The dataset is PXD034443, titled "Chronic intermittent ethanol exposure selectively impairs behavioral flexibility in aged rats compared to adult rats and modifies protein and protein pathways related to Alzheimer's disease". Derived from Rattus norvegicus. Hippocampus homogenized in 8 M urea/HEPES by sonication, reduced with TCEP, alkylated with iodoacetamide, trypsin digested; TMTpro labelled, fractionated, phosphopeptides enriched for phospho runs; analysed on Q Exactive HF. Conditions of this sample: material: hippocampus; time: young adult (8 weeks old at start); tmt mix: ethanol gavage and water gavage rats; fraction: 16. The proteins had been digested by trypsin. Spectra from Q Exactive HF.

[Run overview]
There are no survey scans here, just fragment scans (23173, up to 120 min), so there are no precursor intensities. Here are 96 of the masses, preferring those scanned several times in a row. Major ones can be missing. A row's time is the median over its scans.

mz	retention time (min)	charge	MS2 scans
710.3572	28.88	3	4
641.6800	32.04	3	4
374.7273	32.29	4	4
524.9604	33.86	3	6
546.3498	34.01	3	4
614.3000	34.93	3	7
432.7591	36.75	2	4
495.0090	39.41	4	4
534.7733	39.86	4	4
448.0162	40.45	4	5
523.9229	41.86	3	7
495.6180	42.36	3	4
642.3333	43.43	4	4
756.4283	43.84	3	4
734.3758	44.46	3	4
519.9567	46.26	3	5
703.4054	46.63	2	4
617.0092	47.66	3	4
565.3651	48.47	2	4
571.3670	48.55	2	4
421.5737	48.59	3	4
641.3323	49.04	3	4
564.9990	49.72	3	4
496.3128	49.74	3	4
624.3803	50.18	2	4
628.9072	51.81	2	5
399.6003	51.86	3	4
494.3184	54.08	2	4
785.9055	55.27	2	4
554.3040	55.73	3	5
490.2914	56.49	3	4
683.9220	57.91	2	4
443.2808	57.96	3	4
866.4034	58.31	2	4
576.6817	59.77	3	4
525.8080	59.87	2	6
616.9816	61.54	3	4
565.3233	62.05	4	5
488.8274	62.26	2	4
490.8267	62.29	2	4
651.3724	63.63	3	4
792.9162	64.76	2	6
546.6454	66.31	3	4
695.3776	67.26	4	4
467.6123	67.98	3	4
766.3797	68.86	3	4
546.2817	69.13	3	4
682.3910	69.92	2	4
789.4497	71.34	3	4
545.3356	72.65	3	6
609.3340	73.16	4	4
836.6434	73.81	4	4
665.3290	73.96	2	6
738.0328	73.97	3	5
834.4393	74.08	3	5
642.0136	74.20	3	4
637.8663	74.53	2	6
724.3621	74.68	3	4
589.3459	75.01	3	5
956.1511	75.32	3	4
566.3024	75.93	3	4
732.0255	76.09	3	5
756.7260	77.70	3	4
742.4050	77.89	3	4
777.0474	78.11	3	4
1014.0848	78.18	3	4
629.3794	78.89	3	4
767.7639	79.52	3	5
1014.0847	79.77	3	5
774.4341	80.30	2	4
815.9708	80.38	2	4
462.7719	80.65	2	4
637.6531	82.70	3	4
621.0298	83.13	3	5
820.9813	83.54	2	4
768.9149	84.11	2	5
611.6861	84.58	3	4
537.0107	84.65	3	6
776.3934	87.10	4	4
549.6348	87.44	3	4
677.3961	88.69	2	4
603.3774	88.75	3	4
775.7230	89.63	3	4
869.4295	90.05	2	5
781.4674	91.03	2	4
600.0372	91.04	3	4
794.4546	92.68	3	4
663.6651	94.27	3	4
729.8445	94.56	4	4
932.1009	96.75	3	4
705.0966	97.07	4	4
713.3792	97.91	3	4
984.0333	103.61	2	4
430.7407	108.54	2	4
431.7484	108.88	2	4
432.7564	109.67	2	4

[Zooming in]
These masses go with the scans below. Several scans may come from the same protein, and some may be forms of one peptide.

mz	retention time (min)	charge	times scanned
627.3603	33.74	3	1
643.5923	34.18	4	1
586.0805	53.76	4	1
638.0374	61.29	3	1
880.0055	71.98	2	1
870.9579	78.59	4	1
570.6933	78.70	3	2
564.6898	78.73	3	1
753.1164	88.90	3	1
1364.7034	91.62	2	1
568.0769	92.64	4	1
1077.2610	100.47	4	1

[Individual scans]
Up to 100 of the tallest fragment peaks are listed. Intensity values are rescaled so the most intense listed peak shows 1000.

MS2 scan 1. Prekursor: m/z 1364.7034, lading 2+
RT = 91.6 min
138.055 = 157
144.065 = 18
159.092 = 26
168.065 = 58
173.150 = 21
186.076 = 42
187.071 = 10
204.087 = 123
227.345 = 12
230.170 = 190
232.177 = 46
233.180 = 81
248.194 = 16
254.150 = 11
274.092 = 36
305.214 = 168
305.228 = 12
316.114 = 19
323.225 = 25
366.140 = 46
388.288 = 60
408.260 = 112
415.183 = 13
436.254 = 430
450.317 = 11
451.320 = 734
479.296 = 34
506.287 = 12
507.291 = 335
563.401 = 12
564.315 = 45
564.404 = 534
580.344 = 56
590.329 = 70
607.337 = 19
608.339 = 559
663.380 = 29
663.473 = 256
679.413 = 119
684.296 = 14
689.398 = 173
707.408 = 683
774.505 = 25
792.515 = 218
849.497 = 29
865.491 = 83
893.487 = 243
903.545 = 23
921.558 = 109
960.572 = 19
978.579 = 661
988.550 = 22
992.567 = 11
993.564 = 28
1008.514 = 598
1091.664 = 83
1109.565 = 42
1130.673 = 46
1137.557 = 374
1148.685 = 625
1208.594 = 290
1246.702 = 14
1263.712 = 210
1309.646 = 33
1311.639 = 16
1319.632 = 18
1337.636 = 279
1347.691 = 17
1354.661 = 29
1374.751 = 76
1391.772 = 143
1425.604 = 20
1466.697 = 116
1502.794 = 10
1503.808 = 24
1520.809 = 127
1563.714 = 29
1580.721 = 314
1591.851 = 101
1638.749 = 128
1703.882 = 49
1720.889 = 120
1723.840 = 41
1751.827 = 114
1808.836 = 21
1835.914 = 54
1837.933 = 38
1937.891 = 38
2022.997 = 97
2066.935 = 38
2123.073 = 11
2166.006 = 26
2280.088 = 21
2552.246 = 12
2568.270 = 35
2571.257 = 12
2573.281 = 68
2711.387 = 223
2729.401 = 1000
Peak annotations:
- 451.320: y1 +K(tmtpro)
- 564.404: y2 +L
- 663.473: y3 +V
- 792.515: y4 +E
- 921.558: y5 +E
- 978.579: y6 +G
- 1091.664: y7 +I
- 1148.685: y8 +G
- 1263.712: y9 +D
- 1391.772: y10 +Q
- 1520.809: y11 +E
- 1591.851: y12 +A
- 1720.889: y13 +E
- 1835.914: y14 +D
- 436.254: b1 +(tmtpro)-M
- 507.291: b2 +A
- 608.339: b3 +T
- 707.408: b4 +V
- 893.487: b5 +W
- 1008.514: b6 +D
- 1137.557: b7 +E
- 1208.594: b8 +A
- 1337.636: b9 +E
- 1580.721: b11 +QD
- 774.505: y4-H2O
- 903.545: y5-H2O
- 960.572: y6-H2O
- 1130.673: y8-H2O
- 1374.751: y10-NH3
- 1502.794: y11-H2O
- 590.329: b3-H2O
- 689.398: b4-H2O
- 1319.632: b9-H2O
- 408.260: a1
- 479.296: a2
- 580.344: a3
- 679.413: a4
- 865.491: a5
- 1109.565: a7
- 1309.646: a9
- 187.071: internal GE
- 316.114: internal DEA
- 415.183: internal GEEV
- 159.092: imm. W
- 305.214: cleaved tag
Best hit: (tmtpro)-MATVWDEAEQDGIGEEVLK(tmtpro), very high, 99%
Source protein: 26S proteasome regulatory subunit 6A (Psmc3, Q63569)

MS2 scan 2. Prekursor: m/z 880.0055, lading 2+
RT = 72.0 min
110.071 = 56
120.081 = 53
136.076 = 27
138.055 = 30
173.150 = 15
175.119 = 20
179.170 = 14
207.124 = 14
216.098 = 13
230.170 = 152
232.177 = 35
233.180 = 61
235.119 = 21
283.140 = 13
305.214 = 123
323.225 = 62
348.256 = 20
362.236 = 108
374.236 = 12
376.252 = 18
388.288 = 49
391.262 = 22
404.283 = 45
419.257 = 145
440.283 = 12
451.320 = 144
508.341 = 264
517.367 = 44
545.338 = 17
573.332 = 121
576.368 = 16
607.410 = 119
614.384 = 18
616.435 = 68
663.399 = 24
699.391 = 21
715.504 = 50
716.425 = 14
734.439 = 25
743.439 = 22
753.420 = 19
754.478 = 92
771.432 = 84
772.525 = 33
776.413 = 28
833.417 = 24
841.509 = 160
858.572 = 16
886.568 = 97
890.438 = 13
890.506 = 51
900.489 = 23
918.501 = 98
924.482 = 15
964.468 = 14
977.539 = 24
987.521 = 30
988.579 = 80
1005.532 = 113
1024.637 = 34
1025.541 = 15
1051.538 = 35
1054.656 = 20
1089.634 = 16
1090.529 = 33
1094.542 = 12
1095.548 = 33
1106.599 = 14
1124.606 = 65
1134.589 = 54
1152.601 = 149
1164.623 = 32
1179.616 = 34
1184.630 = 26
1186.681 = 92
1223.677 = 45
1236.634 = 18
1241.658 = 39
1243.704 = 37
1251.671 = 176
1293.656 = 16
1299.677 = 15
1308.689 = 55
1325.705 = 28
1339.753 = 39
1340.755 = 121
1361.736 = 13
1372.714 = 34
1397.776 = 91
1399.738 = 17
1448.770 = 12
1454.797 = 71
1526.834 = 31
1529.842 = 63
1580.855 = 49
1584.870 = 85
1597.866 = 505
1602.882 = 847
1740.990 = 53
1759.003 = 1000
Peak annotations:
- 451.320: y1 +K(tmtpro)
- 508.341: y2 +G
- 607.410: y3 +V
- 754.478: y4 +F
- 841.509: y5 +S
- 988.579: y6 +F
- 1089.634: y7 +T
- 1186.681: y8 +P
- 1243.704: y9 +G
- 1340.755: y10 +P
- 1397.776: y11 +G
- 699.391: y11++
- 362.236: b1 +(tmtpro)-G
- 419.257: b2 +G
- 573.332: b4 +PG
- 771.432: b6 +PT
- 918.501: b7 +F
- 1005.532: b8 +S
- 1152.601: b9 +F
- 1251.671: b10 +V
- 1308.689: b11 +G
- 753.420: b6-H2O
- 900.489: b7-H2O
- 987.521: b8-H2O
- 1134.589: b9-H2O
- 391.262: a2
- 545.338: a4
- 743.439: a6
- 890.506: a7
- 977.539: a8
- 1124.606: a9
- 1223.677: a10
- 1759.003: precursor
- 120.081: imm. F
- 305.214: cleaved tag
Best hit: (tmtpro)-GGPGPTFSFVGK(tmtpro), very high, 99%
Source protein: RCG51149 (Trir, A6IY38)

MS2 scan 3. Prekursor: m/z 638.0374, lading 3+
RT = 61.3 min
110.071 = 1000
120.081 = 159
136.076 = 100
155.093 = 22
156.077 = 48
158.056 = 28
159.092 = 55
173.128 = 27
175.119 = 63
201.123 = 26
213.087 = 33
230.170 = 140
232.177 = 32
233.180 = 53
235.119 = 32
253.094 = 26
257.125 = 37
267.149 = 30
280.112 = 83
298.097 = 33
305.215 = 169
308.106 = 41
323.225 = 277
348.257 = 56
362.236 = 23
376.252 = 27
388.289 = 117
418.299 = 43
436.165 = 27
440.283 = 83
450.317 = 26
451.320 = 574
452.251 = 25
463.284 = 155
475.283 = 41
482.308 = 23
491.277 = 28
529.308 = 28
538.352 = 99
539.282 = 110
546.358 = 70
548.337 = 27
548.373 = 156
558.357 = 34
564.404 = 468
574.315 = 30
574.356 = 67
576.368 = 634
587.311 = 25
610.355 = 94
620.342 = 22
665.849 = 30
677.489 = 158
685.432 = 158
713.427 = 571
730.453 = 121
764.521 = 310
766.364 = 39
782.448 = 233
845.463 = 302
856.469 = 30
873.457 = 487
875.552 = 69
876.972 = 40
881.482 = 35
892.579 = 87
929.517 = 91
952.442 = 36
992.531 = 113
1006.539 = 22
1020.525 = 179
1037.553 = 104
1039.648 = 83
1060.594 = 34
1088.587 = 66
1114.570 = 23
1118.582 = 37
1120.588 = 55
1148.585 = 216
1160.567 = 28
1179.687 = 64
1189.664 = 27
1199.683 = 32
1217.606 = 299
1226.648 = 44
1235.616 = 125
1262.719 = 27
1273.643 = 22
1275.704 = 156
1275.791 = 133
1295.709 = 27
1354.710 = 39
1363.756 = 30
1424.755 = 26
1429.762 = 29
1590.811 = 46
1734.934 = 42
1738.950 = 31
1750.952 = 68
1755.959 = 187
Peak annotations:
- 451.320: y1 +K(tmtpro)
- 564.404: y2 +I
- 677.489: y3 +I
- 764.521: y4 +S
- 892.579: y5 +Q
- 1039.648: y6 +F
- 1199.683: y7 +C(cam)
- 362.236: b1 +(tmtpro)-G
- 463.284: b2 +T
- 576.368: b3 +L
- 713.427: b4 +H
- 873.457: b5 +C(cam)
- 1020.525: b6 +F
- 1148.585: b7 +Q
- 1235.616: b8 +S
- 875.552: y5-NH3
- 558.357: b3-H2O
- 1217.606: b8-H2O
- 665.849: b9-H2O++
- 548.373: a3
- 685.432: a4
- 845.463: a5
- 992.531: a6
- 1120.588: a7
- 173.128: internal SI-CO
- 201.123: internal SI
- 280.112: internal C(cam)F-CO
- 298.097: internal HC(cam)
- 308.106: internal C(cam)F
- 436.165: internal C(cam)FQ
- 110.071: imm. H
- 120.081: imm. F
- 305.215: cleaved tag
Best hit: (tmtpro)-GTLHC(cam)FQSIIK(tmtpro), very high, 99%
Source protein: Mitochondrial basic amino acids transporter (Slc25a29, Q5HZE0)

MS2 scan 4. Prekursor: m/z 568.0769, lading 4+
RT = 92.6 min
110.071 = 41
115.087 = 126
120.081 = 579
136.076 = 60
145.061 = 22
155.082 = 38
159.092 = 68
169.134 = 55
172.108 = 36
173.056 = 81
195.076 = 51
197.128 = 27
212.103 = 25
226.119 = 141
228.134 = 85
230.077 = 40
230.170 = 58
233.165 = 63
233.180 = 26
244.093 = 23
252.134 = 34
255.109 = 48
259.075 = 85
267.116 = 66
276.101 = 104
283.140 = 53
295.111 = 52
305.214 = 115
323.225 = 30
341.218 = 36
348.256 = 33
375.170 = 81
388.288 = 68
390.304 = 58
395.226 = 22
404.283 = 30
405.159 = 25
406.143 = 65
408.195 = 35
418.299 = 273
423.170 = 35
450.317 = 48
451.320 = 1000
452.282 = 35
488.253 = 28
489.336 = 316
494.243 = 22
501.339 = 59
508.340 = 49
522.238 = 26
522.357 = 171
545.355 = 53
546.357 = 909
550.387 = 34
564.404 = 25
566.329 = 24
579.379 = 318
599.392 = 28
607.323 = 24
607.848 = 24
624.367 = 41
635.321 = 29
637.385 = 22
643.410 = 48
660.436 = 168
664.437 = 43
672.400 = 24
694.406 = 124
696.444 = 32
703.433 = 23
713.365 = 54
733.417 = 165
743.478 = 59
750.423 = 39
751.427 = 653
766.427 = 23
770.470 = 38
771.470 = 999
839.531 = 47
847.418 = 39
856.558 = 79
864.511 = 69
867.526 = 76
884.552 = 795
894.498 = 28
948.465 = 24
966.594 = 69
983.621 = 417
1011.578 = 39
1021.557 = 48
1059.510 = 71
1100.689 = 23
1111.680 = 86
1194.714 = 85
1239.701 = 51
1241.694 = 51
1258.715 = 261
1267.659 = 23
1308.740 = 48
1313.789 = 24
Peak annotations:
- 451.320: y1 +K(tmtpro)
- 522.357: y2 +A
- 579.379: y3 +G
- 694.406: y4 +D
- 751.427: y5 +G
- 864.511: y6 +I
- 1011.578: y7 +F
- 418.299: b1 +(tmtpro)-L
- 489.336: b2 +A
- 546.357: b3 +G
- 643.410: b4 +P
- 771.470: b5 +Q
- 884.552: b6 +L
- 983.621: b7 +V
- 1111.680: b8 +Q
- 1258.715: b9 +M(ox)
- 733.417: y5-H2O
- 635.321: y9-NH3++
- 867.526: b6-NH3
- 966.594: b7-NH3
- 1194.714: b9-CH4SO
- 1241.694: b9-NH3
- 390.304: a1
- 743.478: a5
- 856.558: a6
- 145.061: internal GD-CO
- 155.082: internal GP
- 173.056: internal GD
- 226.119: internal PQ
- 228.134: internal VQ
- 230.077: internal GDG
- 244.093: internal DGA
- 267.116: internal M(ox)F-CO
- 276.101: internal QM(ox)
- 283.140: internal GPQ
- 295.111: internal M(ox)F
- 341.218: internal QLV
- 375.170: internal VQM(ox)
- 408.195: internal M(ox)FI
- 423.170: internal QM(ox)F
- 488.253: internal LVQM(ox)
- 522.238: internal VQM(ox)F
- 566.329: internal PQLVQ
- 713.365: internal PQLVQM(ox)
- 120.081: imm. F
- 305.214: cleaved tag
Best hit: (tmtpro)-LAGPQLVQM(ox)FIGDGAK(tmtpro), very high, 99%
Source protein: 26S proteasome regulatory subunit 6A (Psmc3, Q63569)

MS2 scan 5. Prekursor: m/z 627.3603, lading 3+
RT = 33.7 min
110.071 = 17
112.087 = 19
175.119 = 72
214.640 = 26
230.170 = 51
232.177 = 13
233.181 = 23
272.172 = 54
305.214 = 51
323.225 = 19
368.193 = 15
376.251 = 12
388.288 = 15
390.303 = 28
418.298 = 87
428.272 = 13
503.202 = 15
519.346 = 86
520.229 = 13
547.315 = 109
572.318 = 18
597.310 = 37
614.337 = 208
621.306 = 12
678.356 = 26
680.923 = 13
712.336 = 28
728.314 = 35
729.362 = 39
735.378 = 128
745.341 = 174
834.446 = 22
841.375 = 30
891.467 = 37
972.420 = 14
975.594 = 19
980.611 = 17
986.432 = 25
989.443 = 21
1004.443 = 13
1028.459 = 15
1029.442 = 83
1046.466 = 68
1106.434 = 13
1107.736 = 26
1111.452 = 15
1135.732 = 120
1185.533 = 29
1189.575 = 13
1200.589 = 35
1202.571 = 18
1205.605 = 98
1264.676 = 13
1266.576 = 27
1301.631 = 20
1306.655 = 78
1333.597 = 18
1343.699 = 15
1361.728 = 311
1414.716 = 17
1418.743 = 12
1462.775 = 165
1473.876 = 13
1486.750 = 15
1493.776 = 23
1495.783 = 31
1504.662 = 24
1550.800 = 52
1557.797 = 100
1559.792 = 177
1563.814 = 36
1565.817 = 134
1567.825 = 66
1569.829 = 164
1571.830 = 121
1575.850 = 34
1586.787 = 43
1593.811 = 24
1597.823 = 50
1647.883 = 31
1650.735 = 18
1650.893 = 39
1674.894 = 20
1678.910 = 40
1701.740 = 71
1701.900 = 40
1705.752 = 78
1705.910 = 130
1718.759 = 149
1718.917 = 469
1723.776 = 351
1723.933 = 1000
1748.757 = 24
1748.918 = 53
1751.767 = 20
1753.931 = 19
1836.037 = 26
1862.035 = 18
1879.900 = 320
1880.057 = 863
Peak annotations:
- 175.119: y1 +R
- 520.229: y4 +NC(cam)A
- 745.341: y6 +PQ
- 1264.676: y8 +SK(tmtpro)
- 1361.728: y9 +P
- 1462.775: y10 +T
- 418.298: b1 +(tmtpro)-L
- 519.346: b2 +T
- 1135.732: b5 +PSK(tmtpro)
- 680.923: b7++ +PQ
- 503.202: y4-NH3
- 728.314: y6-NH3
- 390.303: a1
- 1107.736: a5
- 1880.057: precursor
- 112.087: imm. R-NH3
- 305.214: cleaved tag
Best hit: (tmtpro)-LTPSK(tmtpro)PQNC(cam)AR, high, 90%
Source protein: Phospholipid phosphatase related 2 (Plppr2, F1LR33)

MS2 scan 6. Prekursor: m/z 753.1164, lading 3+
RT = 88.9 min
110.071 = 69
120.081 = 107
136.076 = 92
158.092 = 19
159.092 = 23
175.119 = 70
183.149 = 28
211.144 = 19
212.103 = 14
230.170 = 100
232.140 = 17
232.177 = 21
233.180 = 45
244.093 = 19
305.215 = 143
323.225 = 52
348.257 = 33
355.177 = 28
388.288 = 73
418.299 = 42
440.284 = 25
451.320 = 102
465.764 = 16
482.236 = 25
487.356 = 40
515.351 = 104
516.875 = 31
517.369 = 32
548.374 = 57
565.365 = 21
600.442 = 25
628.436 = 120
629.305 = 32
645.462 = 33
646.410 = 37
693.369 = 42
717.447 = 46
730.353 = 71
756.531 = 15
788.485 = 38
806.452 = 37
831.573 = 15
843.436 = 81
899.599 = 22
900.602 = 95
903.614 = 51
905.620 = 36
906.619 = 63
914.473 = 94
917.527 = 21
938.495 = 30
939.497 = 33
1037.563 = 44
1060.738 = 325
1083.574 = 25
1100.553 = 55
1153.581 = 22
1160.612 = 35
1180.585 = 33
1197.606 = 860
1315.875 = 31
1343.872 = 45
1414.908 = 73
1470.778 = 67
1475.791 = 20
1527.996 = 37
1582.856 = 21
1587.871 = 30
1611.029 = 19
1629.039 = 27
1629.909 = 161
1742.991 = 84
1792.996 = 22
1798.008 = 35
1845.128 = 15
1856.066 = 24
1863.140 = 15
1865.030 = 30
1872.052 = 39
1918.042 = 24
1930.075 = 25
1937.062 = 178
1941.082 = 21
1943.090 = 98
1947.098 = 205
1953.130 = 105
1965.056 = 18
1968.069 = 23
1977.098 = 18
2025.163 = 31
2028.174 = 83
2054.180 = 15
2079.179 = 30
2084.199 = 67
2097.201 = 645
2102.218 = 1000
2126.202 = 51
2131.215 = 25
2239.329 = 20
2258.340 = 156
Peak annotations:
- 175.119: y1 +R
- 232.140: y2 +G
- 482.236: y4 +SY
- 629.305: y5 +F
- 730.353: y6 +T
- 843.436: y7 +L
- 914.473: y8 +A
- 1100.553: y9 +W
- 1197.606: y10 +P
- 1629.909: y11 +K(tmtpro)
- 1742.991: y12 +L
- 1856.066: y13 +L
- 515.351: b2 +(tmtpro)-PL
- 628.436: b3 +L
- 1060.738: b4 +K(tmtpro)
- 1343.872: b6 +PW
- 1414.908: b7 +A
- 1527.996: b8 +L
- 1629.039: b9 +T
- 1863.140: b11 +FS
- 158.092: y1-NH3
- 1180.585: y10-NH3
- 806.452: y11-H2O++
- 1611.029: b9-H2O
- 1845.128: b11-H2O
- 487.356: a2
- 600.442: a3
- 1315.875: a6
- 355.177: internal PWA
- 756.531: internal LLK(tmtpro)P
- 120.081: imm. F
- 136.076: imm. Y
- 159.092: imm. W
- 305.215: cleaved tag
Best hit: (tmtpro)-PLLK(tmtpro)PWALTFSYGR, very high, 99%
Source protein: Fructose-bisphosphate aldolase A (Aldoa, P05065)

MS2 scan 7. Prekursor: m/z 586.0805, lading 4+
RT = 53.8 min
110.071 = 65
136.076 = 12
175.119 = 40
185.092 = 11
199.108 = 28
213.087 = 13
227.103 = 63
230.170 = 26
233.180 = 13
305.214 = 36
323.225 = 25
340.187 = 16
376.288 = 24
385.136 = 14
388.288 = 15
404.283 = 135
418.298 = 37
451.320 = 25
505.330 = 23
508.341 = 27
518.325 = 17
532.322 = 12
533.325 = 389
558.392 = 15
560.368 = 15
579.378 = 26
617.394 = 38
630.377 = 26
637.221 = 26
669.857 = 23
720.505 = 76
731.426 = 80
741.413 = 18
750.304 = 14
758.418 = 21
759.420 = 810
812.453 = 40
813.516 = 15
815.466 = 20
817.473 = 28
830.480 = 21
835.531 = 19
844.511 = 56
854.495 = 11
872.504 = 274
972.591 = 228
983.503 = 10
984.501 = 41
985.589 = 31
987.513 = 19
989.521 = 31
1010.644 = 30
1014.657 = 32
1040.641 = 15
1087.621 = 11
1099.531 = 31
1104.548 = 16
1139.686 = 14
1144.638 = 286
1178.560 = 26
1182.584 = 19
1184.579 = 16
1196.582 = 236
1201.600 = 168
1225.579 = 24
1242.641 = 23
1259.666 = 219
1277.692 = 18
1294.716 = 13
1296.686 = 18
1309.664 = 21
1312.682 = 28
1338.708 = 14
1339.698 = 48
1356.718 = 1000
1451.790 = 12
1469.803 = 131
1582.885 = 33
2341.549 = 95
Peak annotations:
- 175.119: y1 +R
- 720.505: y3 +LK(tmtpro)
- 835.531: y4 +D
- 972.591: y5 +H
- 1087.621: y6 +D
- 1144.638: y7 +G
- 1259.666: y8 +D
- 1356.718: y9 +P
- 1469.803: y10 +L
- 1582.885: y11 +I
- 404.283: b1 +(tmtpro)-V
- 533.325: b2 +E
- 630.377: b3 +P
- 759.420: b4 +E
- 872.504: b5 +I
- 985.589: b6 +L
- 1242.641: y8-NH3
- 1338.708: y9-H2O
- 1339.698: y9-NH3
- 669.857: y9-H2O++
- 1451.790: y10-H2O
- 741.413: b4-H2O
- 854.495: b5-H2O
- 376.288: a1
- 505.330: a2
- 731.426: a4
- 844.511: a5
- 185.092: internal PD-CO
- 199.108: internal EP-CO
- 213.087: internal PD
- 227.103: internal EP
- 340.187: internal PEI
- 385.136: internal PDGD
- 637.221: internal PDGDHD
- 110.071: imm. H
- 305.214: cleaved tag
Best hit: (tmtpro)-VEPEILPDGDHDLK(tmtpro)R, very high, 99%
Source protein: Fructose-bisphosphate aldolase A (Aldoa, P05065) (or a close relative)

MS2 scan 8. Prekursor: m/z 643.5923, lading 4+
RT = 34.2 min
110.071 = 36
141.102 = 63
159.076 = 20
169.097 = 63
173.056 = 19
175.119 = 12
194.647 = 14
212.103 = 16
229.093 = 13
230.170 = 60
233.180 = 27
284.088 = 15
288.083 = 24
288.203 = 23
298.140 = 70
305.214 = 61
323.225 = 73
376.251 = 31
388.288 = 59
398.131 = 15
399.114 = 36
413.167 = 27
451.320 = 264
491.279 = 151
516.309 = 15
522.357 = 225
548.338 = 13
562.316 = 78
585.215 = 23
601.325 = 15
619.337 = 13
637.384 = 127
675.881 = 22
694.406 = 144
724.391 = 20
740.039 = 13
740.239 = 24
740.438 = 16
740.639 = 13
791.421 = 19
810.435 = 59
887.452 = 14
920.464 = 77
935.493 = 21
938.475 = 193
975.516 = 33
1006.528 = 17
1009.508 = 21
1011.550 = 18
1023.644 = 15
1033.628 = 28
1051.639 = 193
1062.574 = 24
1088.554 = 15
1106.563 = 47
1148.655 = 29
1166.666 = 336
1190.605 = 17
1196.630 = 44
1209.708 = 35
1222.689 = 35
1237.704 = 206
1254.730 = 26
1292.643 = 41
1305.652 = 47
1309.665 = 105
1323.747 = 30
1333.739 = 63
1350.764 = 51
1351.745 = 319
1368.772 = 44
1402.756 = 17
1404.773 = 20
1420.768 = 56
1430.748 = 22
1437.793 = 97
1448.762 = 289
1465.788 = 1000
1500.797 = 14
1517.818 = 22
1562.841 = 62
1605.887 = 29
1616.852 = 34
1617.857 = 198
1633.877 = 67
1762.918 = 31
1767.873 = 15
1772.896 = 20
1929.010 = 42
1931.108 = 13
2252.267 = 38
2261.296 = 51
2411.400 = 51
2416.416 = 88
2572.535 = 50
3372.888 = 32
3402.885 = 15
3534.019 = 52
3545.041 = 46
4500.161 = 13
Peak annotations:
- 451.320: y1 +K(tmtpro)
- 522.357: y2 +A
- 637.384: y3 +D
- 694.406: y4 +G
- 938.475: y6 +ED
- 1009.508: y7 +A
- 1106.563: y8 +P
- 376.251: b1 +(tmtpro)-A
- 491.279: b2 +D
- 562.316: b3 +A
- 619.337: b4 +G
- 1051.639: b5 +K(tmtpro)
- 1166.666: b6 +D
- 1237.704: b7 +A
- 1351.745: b8 +N
- 1465.788: b9 +N
- 1562.841: b10 +P
- 1633.877: b11 +A
- 1762.918: b12 +E
- 791.421: y5-H2O
- 920.464: y6-H2O
- 1088.554: y8-H2O
- 601.325: b4-H2O
- 1033.628: b5-H2O
- 1148.655: b6-H2O
- 1333.739: b8-H2O
- 1448.762: b9-NH3
- 724.391: b9-H2O++
- 1616.852: b11-NH3
- 1023.644: a5
- 1209.708: a7
- 1323.747: a8
- 1437.793: a9
- 1605.887: a11
- 141.102: internal PA-CO
- 169.097: internal PA
- 173.056: internal DG
- 212.103: internal NP
- 229.093: internal NN
- 288.083: internal DGD
- 298.140: internal PAE
- 413.167: internal PAED
- 548.338: internal K(tmtpro)D
- 585.215: internal PAEDGD
- 305.214: cleaved tag
Best hit: (tmtpro)-ADAGK(tmtpro)DANNPAEDGDAK(tmtpro), very high, 99%
Source protein: Non-histone chromosomal protein HMG-17 (Hmgn2, P18437)

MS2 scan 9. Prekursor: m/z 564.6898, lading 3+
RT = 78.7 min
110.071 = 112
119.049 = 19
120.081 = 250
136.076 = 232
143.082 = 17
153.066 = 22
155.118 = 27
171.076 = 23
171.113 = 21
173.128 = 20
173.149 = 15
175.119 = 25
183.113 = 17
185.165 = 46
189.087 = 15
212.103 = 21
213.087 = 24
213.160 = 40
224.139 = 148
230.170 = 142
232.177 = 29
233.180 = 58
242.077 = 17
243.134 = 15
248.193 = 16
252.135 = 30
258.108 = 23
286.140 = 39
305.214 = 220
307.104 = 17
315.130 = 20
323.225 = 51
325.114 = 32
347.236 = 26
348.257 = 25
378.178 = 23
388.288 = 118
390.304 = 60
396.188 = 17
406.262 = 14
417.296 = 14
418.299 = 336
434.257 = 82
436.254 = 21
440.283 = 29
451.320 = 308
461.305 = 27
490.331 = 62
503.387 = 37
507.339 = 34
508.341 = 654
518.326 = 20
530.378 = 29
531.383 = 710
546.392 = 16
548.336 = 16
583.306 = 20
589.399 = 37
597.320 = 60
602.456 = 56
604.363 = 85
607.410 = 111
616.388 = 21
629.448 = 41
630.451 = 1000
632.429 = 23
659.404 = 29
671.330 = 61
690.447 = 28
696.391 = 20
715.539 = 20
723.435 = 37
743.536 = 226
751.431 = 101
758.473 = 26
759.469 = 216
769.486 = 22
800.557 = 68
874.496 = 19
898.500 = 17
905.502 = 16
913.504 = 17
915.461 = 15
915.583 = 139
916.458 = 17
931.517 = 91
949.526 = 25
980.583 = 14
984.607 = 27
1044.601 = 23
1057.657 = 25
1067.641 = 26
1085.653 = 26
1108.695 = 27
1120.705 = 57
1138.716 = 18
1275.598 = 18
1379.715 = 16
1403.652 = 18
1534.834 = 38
Peak annotations:
- 451.320: y1 +K(tmtpro)
- 508.341: y2 +G
- 607.410: y3 +V
- 690.447: y4 +T(-h2o)
- 949.526: y7 +GDS
- 418.299: b1 +(tmtpro)-L
- 531.383: b2 +I
- 630.451: b3 +V
- 743.536: b4 +I
- 800.557: b5 +G
- 915.583: b6 +D
- 1085.653: b8 +ST(-h2o)
- 490.331: y2-H2O
- 589.399: y3-H2O
- 759.469: y5-H2O
- 874.496: y6-H2O
- 931.517: y7-H2O
- 1044.601: y8-H2O
- 984.607: b7-H2O
- 1067.641: b8-H2O
- 390.304: a1
- 503.387: a2
- 602.456: a3
- 715.539: a4
- 1057.657: a8
- 143.082: internal ST(-h2o)-CO
- 153.066: internal ST(-h2o)-H2O
- 155.118: internal T(-h2o)V-CO
- 171.076: internal ST(-h2o)
- 171.113: internal IG
- 183.113: internal T(-h2o)V
- 185.165: internal IV-CO
- 213.160: internal IV
- 286.140: internal IGD
- 305.214: cleaved tag
Best hit: (tmtpro)-LIVIGDST(-h2o)VGK(tmtpro), moderate, 70%; else (tmtpro)-LIVIGDS(-h2o)TVGK(tmtpro), very low, 20%
These differ only in where the modification sits.
Source protein: small monomeric GTPase (Rab39a, D3ZZP2)

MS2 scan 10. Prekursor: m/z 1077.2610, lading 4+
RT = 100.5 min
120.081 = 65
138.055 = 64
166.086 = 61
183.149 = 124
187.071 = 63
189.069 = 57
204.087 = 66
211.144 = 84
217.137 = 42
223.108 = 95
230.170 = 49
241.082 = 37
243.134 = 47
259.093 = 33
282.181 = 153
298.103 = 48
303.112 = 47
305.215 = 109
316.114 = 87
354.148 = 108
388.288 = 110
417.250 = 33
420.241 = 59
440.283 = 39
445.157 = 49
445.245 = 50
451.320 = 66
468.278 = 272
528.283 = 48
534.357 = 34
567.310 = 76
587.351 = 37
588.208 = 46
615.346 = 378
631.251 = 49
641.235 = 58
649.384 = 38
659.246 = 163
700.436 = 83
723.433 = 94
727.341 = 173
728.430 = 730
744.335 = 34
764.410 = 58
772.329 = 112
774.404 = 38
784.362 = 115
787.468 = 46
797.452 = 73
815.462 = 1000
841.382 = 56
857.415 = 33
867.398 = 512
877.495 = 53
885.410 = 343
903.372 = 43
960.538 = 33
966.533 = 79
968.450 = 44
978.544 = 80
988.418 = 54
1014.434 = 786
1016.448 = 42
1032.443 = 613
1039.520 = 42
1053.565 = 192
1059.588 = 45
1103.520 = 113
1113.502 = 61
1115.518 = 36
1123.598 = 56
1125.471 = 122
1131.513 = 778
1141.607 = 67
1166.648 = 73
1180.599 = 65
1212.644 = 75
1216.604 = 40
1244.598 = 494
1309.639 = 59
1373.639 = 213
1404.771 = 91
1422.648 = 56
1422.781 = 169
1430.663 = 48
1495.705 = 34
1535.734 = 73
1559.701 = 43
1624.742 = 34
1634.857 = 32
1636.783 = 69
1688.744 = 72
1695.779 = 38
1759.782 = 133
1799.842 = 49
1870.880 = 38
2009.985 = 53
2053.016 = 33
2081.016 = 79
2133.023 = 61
Peak annotations:
- 166.086: y1 +F
- 223.108: y2 +G
- 354.148: y3 +M
- 1125.471: y11
- 1309.639: y22++
- 420.241: b1 +(tmtpro)-D
- 567.310: b2 +F
- 727.341: b3 +C(cam)
- 784.362: b4 +G
- 885.410: b5 +T
- 1032.443: b6 +M(ox)
- 1131.513: b7 +V
- 1244.598: b8 +I
- 1373.639: b9 +E
- 1430.663: b10 +G
- 1559.701: b11 +E
- 1688.744: b12 +E
- 1759.782: b13 +A
- 1216.604: y20-H2O++
- 867.398: b5-H2O
- 968.450: b6-CH4SO
- 1014.434: b6-H2O
- 1113.502: b7-H2O
- 1180.599: b8-CH4SO
- 1495.705: b11-CH4SO
- 1624.742: b12-CH4SO
- 1695.779: b13-CH4SO
- 857.415: a5
- 1103.520: a7
- 183.149: internal PI-CO
- 187.071: internal EG
- 189.069: internal MG
- 211.144: internal PI
- 241.082: internal EE-H2O
- 243.134: internal IE
- 259.093: internal EE
- 282.181: internal API
- 298.103: internal EGE-H2O
- 303.112: internal C(cam)AA
- 316.114: internal EGE
- 445.157: internal EGEE
- 445.245: internal PIAY
- 534.357: internal TK(tmtpro)
- 588.208: internal PDGSC(cam)A
- 649.384: internal DTK(tmtpro)
- 764.410: internal DDTK(tmtpro)
- 120.081: imm. F
- 305.215: cleaved tag
Best hit: (tmtpro)-DFC(cam)GTM(ox)VIEGEEAPIAYTLDDTK(tmtpro)PDGSC(cam)AAIMGF, very high, 99%
Source protein: Amine oxidase [flavin-containing] B (Maob, P19643)

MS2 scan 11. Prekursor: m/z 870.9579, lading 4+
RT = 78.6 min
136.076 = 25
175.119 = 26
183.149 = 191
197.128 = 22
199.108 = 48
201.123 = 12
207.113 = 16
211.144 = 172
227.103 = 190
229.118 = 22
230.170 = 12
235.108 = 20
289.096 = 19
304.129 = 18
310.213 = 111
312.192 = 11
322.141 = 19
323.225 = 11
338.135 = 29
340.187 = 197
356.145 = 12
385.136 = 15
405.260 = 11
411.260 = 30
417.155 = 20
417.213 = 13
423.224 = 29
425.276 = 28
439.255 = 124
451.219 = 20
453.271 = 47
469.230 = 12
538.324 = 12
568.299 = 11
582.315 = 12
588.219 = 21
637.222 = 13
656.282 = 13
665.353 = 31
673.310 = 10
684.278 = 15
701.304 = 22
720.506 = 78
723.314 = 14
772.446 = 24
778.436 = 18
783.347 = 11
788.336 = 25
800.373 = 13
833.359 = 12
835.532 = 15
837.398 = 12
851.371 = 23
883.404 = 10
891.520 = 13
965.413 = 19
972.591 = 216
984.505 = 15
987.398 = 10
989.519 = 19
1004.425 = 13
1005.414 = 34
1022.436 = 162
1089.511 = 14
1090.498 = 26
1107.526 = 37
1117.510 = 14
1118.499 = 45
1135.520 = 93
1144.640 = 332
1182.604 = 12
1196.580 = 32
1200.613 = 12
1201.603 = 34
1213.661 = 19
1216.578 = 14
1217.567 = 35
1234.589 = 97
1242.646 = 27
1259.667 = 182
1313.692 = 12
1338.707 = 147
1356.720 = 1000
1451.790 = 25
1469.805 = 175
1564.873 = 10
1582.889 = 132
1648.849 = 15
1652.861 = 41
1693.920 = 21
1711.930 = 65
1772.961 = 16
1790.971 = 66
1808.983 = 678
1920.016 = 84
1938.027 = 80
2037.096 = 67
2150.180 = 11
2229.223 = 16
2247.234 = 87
Compared with scan 7, this peptide measures about 1139.51 Da heavier. The peaks in common include that scan's y3, y4, y5, y7, y8, y9, y10 and y11.
Peak annotations:
- 175.119: y1 +R
- 720.506: y3 +LK(tmtpro)
- 835.532: y4 +D
- 972.591: y5 +H
- 1144.640: y7 +GD
- 1259.667: y8 +D
- 1356.720: y9 +P
- 1469.805: y10 +L
- 1582.889: y11 +I
- 1711.930: y12 +E
- 1808.983: y13 +P
- 1938.027: y14 +E
- 2037.096: y15 +V
- 2150.180: y16 +I
- 2247.234: y17 +P
- 235.108: b2 +YA
- 322.141: b3 +S
- 723.314: b6 +IC(cam)Q
- 851.371: b7 +Q
- 965.413: b8 +N
- 1022.436: b9 +G
- 1135.520: b10 +I
- 1234.589: b11 +V
- 1242.646: y8-NH3
- 1338.707: y9-H2O
- 1451.790: y10-H2O
- 1564.873: y11-H2O
- 1693.920: y12-H2O
- 1790.971: y13-H2O
- 1920.016: y14-H2O
- 2229.223: y17-H2O
- 304.129: b3-H2O
- 417.213: b4-H2O
- 833.359: b7-H2O
- 1004.425: b9-H2O
- 1005.414: b9-NH3
- 1117.510: b10-H2O
- 1118.499: b10-NH3
- 1216.578: b11-H2O
- 1217.567: b11-NH3
- 207.113: a2
- 1107.526: a10
- 183.149: internal PI-CO
- 197.128: internal VP
- 199.108: internal EP-CO
- 201.123: internal SI
- 211.144: internal PI
- 227.103: internal EP
- 229.118: internal VE
- 289.096: internal C(cam)Q
- 310.213: internal IVP
- 338.135: internal EPE-H2O
- 340.187: internal PEI
- 356.145: internal EPE
- 385.136: internal PDGD
- 417.155: internal C(cam)QQ
- 439.255: internal PIVE
- 453.271: internal PEIL
- 469.230: internal EPEI
- 637.222: internal PDGDHD
- 665.353: internal PIVEPE
- 136.076: imm. Y
Best hit: YASIC(cam)QQNGIVPIVEPEILPDGDHDLK(tmtpro)R, very high, 99%
Source protein: Fructose-bisphosphate aldolase A (Aldoa, P05065) (or a close relative)

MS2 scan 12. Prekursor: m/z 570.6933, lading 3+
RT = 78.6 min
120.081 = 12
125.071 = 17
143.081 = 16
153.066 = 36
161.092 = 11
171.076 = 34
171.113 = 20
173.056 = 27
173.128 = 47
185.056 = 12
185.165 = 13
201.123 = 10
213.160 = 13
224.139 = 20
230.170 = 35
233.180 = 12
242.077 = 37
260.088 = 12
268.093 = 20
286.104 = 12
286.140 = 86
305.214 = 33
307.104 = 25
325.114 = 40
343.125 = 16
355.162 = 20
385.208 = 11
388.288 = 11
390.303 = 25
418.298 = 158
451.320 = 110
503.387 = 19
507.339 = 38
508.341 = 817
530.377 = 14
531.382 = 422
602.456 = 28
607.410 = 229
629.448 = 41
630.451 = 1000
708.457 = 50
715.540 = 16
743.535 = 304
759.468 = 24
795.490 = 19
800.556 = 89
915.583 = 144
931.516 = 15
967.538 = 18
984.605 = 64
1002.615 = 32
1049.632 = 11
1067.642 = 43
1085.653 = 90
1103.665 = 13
Peak annotations:
- 451.320: y1 +K(tmtpro)
- 508.341: y2 +G
- 607.410: y3 +V
- 708.457: y4 +T
- 795.490: y5 +S
- 967.538: y7 +GD
- 418.298: b1 +(tmtpro)-L
- 531.382: b2 +I
- 630.451: b3 +V
- 743.535: b4 +I
- 800.556: b5 +G
- 915.583: b6 +D
- 1002.615: b7 +S
- 1103.665: b8 +T
- 984.605: b7-H2O
- 1085.653: b8-H2O
- 390.303: a1
- 503.387: a2
- 602.456: a3
- 715.540: a4
- 171.113: internal IG
- 173.056: internal GD
- 173.128: internal TV-CO
- 185.165: internal IV-CO
- 201.123: internal TV
- 213.160: internal IV
- 242.077: internal GDS-H2O
- 260.088: internal GDS
- 286.140: internal IGD
- 385.208: internal VIGD
- 305.214: cleaved tag
Best hit: (tmtpro)-LIVIGDSTVGK(tmtpro), very high, 99%
Source protein: small monomeric GTPase (Rab39a, D3ZZP2)

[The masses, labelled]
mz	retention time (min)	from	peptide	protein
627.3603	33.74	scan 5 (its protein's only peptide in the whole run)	(tmtpro)-LTPSK(tmtpro)PQNC(cam)AR	Plppr2 (rests on one peptide)
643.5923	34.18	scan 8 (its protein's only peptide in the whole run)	(tmtpro)-ADAGK(tmtpro)DANNPAEDGDAK(tmtpro)	Hmgn2 (rests on one peptide)
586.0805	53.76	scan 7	(tmtpro)-VEPEILPDGDHDLK(tmtpro)R	Aldoa (or a close relative)
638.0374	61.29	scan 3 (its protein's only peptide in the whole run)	(tmtpro)-GTLHC(cam)FQSIIK(tmtpro)	Slc25a29 (rests on one peptide)
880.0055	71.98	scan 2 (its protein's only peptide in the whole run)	(tmtpro)-GGPGPTFSFVGK(tmtpro)	Trir (rests on one peptide)
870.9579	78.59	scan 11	YASIC(cam)QQNGIVPIVEPEILPDGDHDLK(tmtpro)R	Aldoa (or a close relative)
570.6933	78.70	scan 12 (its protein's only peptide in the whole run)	(tmtpro)-LIVIGDSTVGK(tmtpro)	Rab39a (rests on one peptide)
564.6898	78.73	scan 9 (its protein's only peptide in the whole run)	(tmtpro)-LIVIGDST(-h2o)VGK(tmtpro) (site uncertain)	Rab39a (rests on one peptide)
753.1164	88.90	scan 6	(tmtpro)-PLLK(tmtpro)PWALTFSYGR	Aldoa
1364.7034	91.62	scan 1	(tmtpro)-MATVWDEAEQDGIGEEVLK(tmtpro)	Psmc3
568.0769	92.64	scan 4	(tmtpro)-LAGPQLVQM(ox)FIGDGAK(tmtpro)	Psmc3
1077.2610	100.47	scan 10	(tmtpro)-DFC(cam)GTM(ox)VIEGEEAPIAYTLDDTK(tmtpro)PDGSC(cam)AAIMGF	Maob

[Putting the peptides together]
- Scans 1 and 4: 2 peptides of 26S proteasome regulatory subunit 6A (Psmc3, Q63569). These scans cover residues 17-35 and 251-266 of its 439 residues.
- Scans 6, 7 and 11: 3 peptides of Fructose-bisphosphate aldolase A (Aldoa, P05065). These scans cover residues 174-201 and 291-304 of its 364 residues. 2 of the peptides could also come from a close relative.